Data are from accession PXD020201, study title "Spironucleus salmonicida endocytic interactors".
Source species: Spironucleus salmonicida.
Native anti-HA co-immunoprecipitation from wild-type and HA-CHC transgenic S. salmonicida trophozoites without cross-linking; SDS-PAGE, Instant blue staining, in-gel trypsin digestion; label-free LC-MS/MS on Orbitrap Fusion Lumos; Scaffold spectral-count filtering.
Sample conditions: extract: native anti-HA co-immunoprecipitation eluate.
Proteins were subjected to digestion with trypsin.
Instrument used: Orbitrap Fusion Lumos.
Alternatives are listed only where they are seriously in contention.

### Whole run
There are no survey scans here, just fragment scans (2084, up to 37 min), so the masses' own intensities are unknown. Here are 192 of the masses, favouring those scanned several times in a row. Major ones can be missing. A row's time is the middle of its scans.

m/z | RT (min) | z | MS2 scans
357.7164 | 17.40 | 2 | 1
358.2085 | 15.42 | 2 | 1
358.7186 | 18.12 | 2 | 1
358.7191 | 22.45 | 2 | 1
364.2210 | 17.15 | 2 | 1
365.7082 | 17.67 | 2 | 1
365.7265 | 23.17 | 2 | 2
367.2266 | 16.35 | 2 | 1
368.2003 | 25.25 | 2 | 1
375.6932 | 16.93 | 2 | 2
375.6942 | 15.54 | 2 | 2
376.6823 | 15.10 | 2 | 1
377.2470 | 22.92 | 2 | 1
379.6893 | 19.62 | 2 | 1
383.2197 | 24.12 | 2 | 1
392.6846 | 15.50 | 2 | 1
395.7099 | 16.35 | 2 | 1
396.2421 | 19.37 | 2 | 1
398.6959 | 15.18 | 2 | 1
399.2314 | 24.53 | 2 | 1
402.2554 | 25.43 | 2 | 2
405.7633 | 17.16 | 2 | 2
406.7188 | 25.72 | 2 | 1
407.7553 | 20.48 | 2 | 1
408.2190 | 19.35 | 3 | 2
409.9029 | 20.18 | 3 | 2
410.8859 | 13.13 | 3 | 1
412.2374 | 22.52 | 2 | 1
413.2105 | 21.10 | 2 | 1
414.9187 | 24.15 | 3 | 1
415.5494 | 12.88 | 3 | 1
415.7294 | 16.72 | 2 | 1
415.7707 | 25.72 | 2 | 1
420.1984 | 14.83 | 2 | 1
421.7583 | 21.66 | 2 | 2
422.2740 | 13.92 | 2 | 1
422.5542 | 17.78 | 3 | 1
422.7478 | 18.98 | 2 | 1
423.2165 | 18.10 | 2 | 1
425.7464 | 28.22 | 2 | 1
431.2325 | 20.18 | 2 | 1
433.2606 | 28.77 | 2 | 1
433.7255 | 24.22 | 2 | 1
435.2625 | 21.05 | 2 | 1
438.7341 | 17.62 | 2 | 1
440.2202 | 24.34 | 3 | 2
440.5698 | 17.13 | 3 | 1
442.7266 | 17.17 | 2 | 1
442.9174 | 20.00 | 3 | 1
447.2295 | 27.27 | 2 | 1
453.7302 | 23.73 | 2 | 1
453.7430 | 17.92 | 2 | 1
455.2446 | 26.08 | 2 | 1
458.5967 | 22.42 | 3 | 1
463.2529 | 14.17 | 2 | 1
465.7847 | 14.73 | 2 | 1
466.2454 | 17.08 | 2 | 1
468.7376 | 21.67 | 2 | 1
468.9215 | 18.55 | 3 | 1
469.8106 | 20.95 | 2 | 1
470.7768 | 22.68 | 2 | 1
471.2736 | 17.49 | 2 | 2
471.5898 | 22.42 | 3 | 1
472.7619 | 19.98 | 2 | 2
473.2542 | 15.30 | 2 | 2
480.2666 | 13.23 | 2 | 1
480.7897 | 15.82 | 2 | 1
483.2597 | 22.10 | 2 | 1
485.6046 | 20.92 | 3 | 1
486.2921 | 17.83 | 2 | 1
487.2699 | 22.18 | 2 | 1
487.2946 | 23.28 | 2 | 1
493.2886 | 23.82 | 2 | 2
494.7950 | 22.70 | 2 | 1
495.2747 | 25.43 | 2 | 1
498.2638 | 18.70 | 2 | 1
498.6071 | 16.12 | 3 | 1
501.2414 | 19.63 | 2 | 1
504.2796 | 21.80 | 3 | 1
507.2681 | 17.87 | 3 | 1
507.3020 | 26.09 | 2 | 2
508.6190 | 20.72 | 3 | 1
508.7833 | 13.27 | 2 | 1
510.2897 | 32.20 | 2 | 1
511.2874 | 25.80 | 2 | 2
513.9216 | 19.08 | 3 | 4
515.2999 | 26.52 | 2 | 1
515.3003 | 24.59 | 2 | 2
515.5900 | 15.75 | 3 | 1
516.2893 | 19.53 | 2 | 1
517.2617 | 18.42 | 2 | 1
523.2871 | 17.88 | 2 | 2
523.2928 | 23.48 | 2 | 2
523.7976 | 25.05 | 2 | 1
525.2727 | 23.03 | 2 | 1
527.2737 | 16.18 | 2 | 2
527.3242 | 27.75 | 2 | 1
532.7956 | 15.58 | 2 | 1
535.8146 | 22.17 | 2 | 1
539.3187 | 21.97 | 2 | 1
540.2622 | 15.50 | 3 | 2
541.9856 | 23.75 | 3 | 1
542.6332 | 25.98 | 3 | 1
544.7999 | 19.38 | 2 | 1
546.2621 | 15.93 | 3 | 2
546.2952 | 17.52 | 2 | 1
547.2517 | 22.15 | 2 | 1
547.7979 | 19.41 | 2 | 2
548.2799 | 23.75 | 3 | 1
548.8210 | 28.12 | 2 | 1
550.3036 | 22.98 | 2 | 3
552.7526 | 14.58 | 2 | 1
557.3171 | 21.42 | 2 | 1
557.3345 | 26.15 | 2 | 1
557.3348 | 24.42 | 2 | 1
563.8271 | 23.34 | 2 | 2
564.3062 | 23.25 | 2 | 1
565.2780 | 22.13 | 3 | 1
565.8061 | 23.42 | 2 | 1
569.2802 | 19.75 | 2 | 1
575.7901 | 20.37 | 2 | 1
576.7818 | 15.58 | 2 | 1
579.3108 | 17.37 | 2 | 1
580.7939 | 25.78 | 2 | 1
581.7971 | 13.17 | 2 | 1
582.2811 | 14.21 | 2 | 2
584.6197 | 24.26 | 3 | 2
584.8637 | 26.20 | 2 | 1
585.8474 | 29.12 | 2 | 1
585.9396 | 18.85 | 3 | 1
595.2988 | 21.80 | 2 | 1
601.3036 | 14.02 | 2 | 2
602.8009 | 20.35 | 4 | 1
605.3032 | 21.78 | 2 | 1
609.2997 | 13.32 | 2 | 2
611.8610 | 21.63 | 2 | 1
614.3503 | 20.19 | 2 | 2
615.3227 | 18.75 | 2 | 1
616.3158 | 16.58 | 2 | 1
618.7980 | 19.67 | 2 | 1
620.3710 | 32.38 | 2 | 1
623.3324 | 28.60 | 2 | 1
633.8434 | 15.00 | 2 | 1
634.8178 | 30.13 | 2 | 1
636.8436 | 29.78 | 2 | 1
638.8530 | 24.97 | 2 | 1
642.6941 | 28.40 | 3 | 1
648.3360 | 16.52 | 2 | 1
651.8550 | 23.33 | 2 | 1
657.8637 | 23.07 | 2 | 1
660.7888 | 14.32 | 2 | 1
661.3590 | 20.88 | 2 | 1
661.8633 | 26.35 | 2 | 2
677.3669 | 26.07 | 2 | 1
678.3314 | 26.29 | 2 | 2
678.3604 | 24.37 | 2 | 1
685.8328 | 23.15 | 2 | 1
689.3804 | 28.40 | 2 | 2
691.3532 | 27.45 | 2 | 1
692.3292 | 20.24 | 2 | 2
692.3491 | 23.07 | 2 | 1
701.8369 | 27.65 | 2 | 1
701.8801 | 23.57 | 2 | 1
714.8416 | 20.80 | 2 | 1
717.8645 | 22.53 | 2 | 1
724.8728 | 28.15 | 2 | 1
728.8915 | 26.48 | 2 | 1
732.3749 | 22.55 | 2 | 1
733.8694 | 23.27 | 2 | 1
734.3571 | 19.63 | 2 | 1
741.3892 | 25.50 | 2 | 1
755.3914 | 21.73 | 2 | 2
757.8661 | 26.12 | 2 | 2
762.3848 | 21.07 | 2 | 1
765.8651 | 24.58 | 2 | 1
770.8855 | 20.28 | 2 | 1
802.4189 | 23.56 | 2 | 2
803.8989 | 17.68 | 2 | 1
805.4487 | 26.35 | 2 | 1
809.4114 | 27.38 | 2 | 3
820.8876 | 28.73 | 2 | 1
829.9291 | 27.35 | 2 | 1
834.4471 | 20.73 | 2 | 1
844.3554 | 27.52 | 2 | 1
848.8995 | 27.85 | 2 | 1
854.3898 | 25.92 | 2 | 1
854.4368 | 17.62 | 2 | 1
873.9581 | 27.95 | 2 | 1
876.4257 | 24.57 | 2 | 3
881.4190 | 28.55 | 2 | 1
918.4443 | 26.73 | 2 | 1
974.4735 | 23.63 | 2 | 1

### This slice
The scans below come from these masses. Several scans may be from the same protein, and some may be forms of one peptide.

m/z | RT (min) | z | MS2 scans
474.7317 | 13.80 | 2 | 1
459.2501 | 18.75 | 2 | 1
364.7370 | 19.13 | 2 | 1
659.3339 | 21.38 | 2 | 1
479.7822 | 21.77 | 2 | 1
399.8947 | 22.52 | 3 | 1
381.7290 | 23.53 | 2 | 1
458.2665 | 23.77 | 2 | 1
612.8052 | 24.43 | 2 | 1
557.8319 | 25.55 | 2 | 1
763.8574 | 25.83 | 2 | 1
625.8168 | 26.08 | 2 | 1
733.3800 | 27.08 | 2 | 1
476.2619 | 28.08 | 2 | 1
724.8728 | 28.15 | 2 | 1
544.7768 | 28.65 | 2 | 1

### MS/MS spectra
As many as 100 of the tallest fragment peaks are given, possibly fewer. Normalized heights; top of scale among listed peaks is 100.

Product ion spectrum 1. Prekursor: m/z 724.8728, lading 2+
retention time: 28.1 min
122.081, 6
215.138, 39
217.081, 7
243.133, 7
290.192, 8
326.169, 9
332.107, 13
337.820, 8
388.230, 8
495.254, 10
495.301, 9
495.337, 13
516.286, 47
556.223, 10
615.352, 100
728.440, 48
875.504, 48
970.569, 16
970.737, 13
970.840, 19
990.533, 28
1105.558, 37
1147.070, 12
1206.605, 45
Labelled peaks: {"y3+": 388.23, "y4+": 516.29, "y5+": 615.35, "y6+": 728.44, "y7+": 875.50, "y8+": 990.53, "y9+": 1105.56, "y10+": 1206.61, "b2+": 243.13, "b3-H2O+": 326.17, "b5-H2O+": 556.22, "a2+": 215.14, "internal TD": 217.08, "internal TDD": 332.11}
Best match: ELTDDFIVQNVR, very high, 99%
Source protein: WD domain, G-beta repeat-containing protein (SS50377_13825, V6LZH4)

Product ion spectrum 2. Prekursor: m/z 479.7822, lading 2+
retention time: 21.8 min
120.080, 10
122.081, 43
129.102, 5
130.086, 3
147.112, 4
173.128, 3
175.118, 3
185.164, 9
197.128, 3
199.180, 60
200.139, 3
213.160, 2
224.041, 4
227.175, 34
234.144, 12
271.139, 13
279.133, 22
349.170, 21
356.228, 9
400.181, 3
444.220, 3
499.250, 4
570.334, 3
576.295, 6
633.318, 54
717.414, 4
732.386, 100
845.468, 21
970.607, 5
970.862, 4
Labelled peaks: {"y1+": 147.11, "y2+": 234.14, "y3+": 349.17, "y5+": 576.30, "y6+": 633.32, "y7+": 732.39, "y8+": 845.47, "b2+": 227.18, "y1-H2O+": 129.10, "y1-NH3+": 130.09, "a2+": 199.18, "internal LV-CO": 185.16, "internal LV": 213.16, "internal VGN": 271.14, "internal GNID": 400.18}
Best match: ILVGNIDSK, very high, 99%
Source protein: BBSome complex member BBS5 (SS50377_17552, V6LPV3)

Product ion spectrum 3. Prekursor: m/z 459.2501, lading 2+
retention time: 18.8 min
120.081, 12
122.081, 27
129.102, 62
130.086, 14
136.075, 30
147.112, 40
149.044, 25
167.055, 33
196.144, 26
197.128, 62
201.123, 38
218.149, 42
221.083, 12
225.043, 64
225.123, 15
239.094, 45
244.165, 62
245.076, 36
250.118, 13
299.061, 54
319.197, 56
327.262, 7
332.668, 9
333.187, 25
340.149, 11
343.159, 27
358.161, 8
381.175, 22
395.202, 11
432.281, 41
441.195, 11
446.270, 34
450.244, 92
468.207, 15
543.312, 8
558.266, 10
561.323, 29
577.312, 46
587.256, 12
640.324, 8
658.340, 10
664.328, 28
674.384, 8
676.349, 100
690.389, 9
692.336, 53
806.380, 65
Labelled peaks: {"y1+": 147.11, "y2+": 218.15, "y3+": 319.20, "y4+": 432.28, "y5+": 561.32, "y6+": 676.35, "y1-H2O+": 129.10, "y1-NH3+": 130.09, "y2-NH3+": 201.12, "y5-H2O+": 543.31, "y6-H2O+": 658.34, "b2-NH3+": 225.12, "b3-NH3+": 340.15, "b4-H2O+": 468.21, "parent-H2O++": 450.24, "internal LDE": 358.16}
Best match: QLDELTAK, very high, 99%
Source protein: Uncharacterized protein (SS50377_12429, V6LT59)

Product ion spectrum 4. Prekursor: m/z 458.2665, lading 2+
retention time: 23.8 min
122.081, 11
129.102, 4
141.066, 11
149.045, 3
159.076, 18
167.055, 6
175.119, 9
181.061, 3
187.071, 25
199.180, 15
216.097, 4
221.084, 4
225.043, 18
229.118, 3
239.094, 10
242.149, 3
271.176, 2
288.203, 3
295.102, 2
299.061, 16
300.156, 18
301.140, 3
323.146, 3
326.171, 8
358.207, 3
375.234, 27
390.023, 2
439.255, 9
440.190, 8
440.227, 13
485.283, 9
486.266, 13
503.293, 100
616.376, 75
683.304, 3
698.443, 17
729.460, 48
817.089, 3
Labelled peaks: {"y1+": 175.12, "y2+": 288.20, "y3+": 375.23, "y4+": 503.29, "y5+": 616.38, "y6+": 729.46, "b2+": 187.07, "b3+": 300.16, "y2-NH3+": 271.18, "y3-NH3+": 358.21, "y4-H2O+": 485.28, "y4-NH3+": 486.27, "a2+": 159.08, "internal QS": 216.10, "internal LQ": 242.15}
Best match: GELLQSIR, very high, 99%
Source protein: non-specific serine/threonine protein kinase (SS50377_15355, V6LLU4)

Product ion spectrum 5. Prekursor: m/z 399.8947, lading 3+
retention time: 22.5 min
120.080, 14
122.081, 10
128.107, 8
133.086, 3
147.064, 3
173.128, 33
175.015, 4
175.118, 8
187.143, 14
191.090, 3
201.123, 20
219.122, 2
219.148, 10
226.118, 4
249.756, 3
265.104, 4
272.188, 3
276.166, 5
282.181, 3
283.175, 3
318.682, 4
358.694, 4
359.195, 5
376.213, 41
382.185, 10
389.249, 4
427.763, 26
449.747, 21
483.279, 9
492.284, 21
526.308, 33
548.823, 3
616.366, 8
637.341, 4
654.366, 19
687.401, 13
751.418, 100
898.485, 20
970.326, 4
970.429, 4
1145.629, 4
Labelled peaks: {"y1+": 175.12, "y2+": 276.17, "y3+": 389.25, "y4+": 526.31, "y5+": 654.37, "y6+": 751.42, "y6++": 376.21, "y7+": 898.49, "y7++": 449.75, "b2+": 201.12, "y5-NH3+": 637.34, "y5-H2O++": 318.68, "b3-H2O+": 282.18, "a2+": 173.13, "internal PQ": 226.12, "imm(F)": 120.08}
Best match: VTVFPQHLTR, very high, 99%
Source protein: ARID1 AT-rich interaction domain protein (SS50377_11275, V6LVL8)

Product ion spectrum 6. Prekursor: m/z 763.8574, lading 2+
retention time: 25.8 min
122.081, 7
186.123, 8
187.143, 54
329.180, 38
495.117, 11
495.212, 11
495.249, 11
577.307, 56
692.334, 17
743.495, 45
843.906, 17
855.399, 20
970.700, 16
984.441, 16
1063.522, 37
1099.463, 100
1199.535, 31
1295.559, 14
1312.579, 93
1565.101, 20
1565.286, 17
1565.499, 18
Labelled peaks: {"y5+": 577.31, "y6+": 692.33, "y7+": 855.40, "y8+": 984.44, "y9+": 1099.46, "y11+": 1312.58, "b3+": 329.18, "y11-NH3+": 1295.56, "a2+": 187.14}
Best match: TINVDEYDFSAPR, very high, 99%
Source protein: Uncharacterized protein (SS50377_10962, V6LW57)

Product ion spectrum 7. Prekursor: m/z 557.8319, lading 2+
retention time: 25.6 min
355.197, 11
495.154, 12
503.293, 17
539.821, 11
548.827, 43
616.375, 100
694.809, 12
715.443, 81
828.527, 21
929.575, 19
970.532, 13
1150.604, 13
Labelled peaks: {"y4+": 503.29, "y5+": 616.38, "y6+": 715.44, "y7+": 828.53, "y8+": 929.58, "parent-H2O++": 548.83}
Best match: QGTLVLTNIR, very high, 99%
Source protein: BBSome complex member BBS5 (SS50377_17552, V6LPV3)

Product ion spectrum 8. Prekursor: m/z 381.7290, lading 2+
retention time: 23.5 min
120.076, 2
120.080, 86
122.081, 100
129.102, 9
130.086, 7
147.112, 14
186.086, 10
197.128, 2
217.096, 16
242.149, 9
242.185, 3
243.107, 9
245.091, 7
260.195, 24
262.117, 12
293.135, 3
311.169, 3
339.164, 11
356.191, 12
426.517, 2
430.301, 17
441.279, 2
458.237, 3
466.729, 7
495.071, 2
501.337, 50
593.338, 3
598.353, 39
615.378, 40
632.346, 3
Labelled peaks: {"y1+": 147.11, "y2+": 260.20, "y4+": 430.30, "y5+": 501.34, "y6+": 615.38, "b2+": 262.12, "y1-H2O+": 129.10, "y1-NH3+": 130.09, "y2-H2O+": 242.19, "y6-NH3+": 598.35, "b2-NH3+": 245.09, "internal NA": 186.09, "internal AGL": 242.15, "internal NAG": 243.11, "internal NAGL": 356.19, "imm(F)": 120.08}
Best match: FNAGLLK, very high, 99%
Source protein: non-specific serine/threonine protein kinase (SS50377_15355, V6LLU4)

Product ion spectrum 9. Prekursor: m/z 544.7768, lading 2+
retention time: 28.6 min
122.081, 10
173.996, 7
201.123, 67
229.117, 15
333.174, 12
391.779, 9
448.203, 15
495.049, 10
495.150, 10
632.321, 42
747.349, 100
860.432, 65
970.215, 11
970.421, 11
Labelled peaks: {"y3+": 333.17, "y4+": 448.20, "y6+": 632.32, "y7+": 747.35, "y8+": 860.43, "b2+": 229.12, "a2+": 201.12}
Best match: DLIDALDGEK, very high, 99%
Source protein: Uncharacterized protein (SS50377_10962, V6LW57)

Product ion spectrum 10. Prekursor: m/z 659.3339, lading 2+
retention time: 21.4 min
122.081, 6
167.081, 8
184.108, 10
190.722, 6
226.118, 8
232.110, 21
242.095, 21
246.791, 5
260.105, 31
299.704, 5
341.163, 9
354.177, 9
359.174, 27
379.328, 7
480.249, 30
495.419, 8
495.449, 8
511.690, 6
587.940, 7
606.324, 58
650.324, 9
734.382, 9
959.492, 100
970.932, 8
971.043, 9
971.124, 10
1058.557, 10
Labelled peaks: {"y5+": 606.32, "y6+": 734.38, "y8+": 959.49, "y8++": 480.25, "y9+": 1058.56, "b2+": 260.11, "b3+": 359.17, "b2-H2O+": 242.10, "b3-H2O+": 341.16, "a2+": 232.11, "parent-H2O++": 650.32, "internal PQ": 226.12, "internal PQQ": 354.18}
Best match: QMVPQQPFQSK, high, 90%
Source protein: ARID1 AT-rich interaction domain protein (SS50377_11275, V6LVL8)

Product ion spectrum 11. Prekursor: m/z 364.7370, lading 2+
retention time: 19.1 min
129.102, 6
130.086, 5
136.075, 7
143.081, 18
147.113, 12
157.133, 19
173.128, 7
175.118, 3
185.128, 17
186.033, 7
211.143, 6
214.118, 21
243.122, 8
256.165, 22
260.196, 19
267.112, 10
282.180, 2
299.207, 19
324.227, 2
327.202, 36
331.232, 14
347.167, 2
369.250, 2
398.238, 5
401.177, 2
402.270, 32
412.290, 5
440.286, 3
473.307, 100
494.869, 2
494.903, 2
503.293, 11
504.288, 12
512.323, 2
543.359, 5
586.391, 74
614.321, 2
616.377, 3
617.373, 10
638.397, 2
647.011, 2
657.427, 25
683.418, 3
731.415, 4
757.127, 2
Labelled peaks: {"y1+": 147.11, "y2+": 260.20, "y3+": 331.23, "y4+": 402.27, "y5+": 473.31, "y6+": 586.39, "y7+": 657.43, "b2+": 143.08, "b3+": 256.17, "b4+": 327.20, "b5+": 398.24, "y1-H2O+": 129.10, "y1-NH3+": 130.09, "a4+": 299.21, "internal AI-CO": 157.13, "internal AI": 185.13, "internal AAA": 214.12}
Best match: AAIAAAIK, very high, 99%
Source protein: Translation elongation factor 1-beta (SS50377_11568, V6LUC8)

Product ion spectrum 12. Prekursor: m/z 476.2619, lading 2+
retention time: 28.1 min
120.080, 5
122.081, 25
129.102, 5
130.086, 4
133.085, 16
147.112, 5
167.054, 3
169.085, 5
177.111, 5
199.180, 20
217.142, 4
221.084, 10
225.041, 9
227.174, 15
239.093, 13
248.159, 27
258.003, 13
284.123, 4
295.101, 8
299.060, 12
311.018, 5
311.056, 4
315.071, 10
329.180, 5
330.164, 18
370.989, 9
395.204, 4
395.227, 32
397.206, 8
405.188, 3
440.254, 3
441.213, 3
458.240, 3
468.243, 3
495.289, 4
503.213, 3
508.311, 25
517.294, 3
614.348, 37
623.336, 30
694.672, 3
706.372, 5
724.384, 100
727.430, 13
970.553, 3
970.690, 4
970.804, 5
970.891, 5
Labelled peaks: {"y1+": 147.11, "y2+": 248.16, "y3+": 395.23, "y4+": 508.31, "y5+": 623.34, "y6+": 724.38, "b4+": 329.18, "y1-H2O+": 129.10, "y1-NH3+": 130.09, "y6-H2O+": 706.37, "internal ITD": 330.16, "imm(F)": 120.08}
Best match: GGITDIFTK, very high, 99%
Source protein: WD domain, G-beta repeat-containing protein (SS50377_13825, V6LZH4)

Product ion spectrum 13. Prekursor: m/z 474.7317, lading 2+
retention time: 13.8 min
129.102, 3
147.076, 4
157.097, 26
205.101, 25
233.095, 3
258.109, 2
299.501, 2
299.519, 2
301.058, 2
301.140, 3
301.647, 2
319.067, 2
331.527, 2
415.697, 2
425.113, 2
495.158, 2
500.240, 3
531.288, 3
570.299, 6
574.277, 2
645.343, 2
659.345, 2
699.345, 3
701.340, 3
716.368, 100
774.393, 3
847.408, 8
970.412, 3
Labelled peaks: {"y1+": 147.08, "y4+": 531.29, "y5+": 659.35, "y6+": 716.37, "y7+": 847.41, "b2+": 233.10, "b5+": 574.28, "y2-H2O+": 258.11, "y6-NH3+": 699.35, "y7-NH3++": 415.70, "a2+": 205.10}
Best match: TMGQRVEQ, very high, 99%
Source protein: Uncharacterized protein (SS50377_10962, V6LW57)

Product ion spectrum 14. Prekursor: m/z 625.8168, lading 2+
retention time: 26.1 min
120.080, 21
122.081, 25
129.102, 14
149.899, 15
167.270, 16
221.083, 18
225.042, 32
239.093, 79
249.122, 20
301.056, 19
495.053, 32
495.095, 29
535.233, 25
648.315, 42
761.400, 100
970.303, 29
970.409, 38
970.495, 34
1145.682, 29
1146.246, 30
Labelled peaks: {"y5+": 535.23, "y6+": 648.32, "y7+": 761.40, "y1-H2O+": 129.10, "a2+": 249.12, "imm(F)": 120.08}
Best match: FENVLLADDSK, high, 90%
Source protein: non-specific serine/threonine protein kinase (SS50377_15355, V6LLU4)

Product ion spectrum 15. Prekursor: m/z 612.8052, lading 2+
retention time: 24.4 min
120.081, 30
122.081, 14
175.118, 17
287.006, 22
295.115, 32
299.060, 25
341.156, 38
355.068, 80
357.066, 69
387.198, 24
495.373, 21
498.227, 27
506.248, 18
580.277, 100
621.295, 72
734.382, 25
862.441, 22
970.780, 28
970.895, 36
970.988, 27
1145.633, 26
Labelled peaks: {"y1+": 175.12, "y3+": 387.20, "y5+": 621.30, "y6+": 734.38, "y7+": 862.44, "imm(F)": 120.08}
Best match: QSFQLAYPDR, high, 95%
Source protein: BBSome complex member BBS5 (SS50377_17552, V6LPV3)

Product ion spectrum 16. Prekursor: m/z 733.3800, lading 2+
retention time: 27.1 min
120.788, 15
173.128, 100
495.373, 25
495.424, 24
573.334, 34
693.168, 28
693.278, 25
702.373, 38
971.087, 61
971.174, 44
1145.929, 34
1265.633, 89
Labelled peaks: {"y5+": 573.33, "y6+": 702.37, "y11+": 1265.63, "a2+": 173.13}
Best match: TVSDTFLEGIQQK, high, 90%
Source protein: Uncharacterized protein (SS50377_15538, V6LJH9)

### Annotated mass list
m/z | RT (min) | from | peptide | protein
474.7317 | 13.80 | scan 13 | TMGQRVEQ | Uncharacterized protein (V6LW57)
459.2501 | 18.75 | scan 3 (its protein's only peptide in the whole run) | QLDELTAK | Uncharacterized protein (V6LT59) (rests on one peptide)
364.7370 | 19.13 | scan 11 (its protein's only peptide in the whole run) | AAIAAAIK | Translation elongation factor 1-beta (V6LUC8) (rests on one peptide)
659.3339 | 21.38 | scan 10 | QMVPQQPFQSK | ARID1 AT-rich interaction domain protein (V6LVL8)
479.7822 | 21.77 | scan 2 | ILVGNIDSK | BBSome complex member BBS5 (V6LPV3)
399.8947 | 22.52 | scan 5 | VTVFPQHLTR | ARID1 AT-rich interaction domain protein (V6LVL8)
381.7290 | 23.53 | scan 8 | FNAGLLK | non-specific serine/threonine protein kinase (V6LLU4)
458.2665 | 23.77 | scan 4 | GELLQSIR | non-specific serine/threonine protein kinase (V6LLU4)
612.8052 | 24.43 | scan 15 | QSFQLAYPDR | BBSome complex member BBS5 (V6LPV3)
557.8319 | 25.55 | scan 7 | QGTLVLTNIR | BBSome complex member BBS5 (V6LPV3)
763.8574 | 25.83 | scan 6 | TINVDEYDFSAPR | Uncharacterized protein (V6LW57)
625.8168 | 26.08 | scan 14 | FENVLLADDSK | non-specific serine/threonine protein kinase (V6LLU4)
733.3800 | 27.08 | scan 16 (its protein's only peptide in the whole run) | TVSDTFLEGIQQK | Uncharacterized protein (V6LJH9) (rests on one peptide)
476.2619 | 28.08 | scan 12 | GGITDIFTK | WD domain, G-beta repeat-containing protein (V6LZH4)
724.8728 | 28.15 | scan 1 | ELTDDFIVQNVR | WD domain, G-beta repeat-containing protein (V6LZH4)
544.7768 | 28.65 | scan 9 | DLIDALDGEK | Uncharacterized protein (V6LW57)

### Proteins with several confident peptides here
- Scans 1 and 12: 2 peptides of WD domain, G-beta repeat-containing protein (SS50377_13825, V6LZH4). These scans cover residues 270-278 and 307-318 of its 364 residues.
- Scans 2, 7 and 15: 3 peptides of BBSome complex member BBS5 (SS50377_17552, V6LPV3). These scans cover residues 4-13, 54-63 and 86-94 of its 360 residues.
- Scans 4, 8 and 14: 3 peptides of non-specific serine/threonine protein kinase (SS50377_15355, V6LLU4). These scans cover residues 96-103, 137-147 and 412-418 of its 437 residues.
- Scans 5 and 10: 2 peptides of ARID1 AT-rich interaction domain protein (SS50377_11275, V6LVL8). These scans cover residues 196-206 and 249-258 of its 329 residues.
- Scans 6, 9 and 13: 3 peptides of Uncharacterized protein (SS50377_10962, V6LW57). These scans cover residues 102-111, 209-221 and 341-348 of its 348 residues.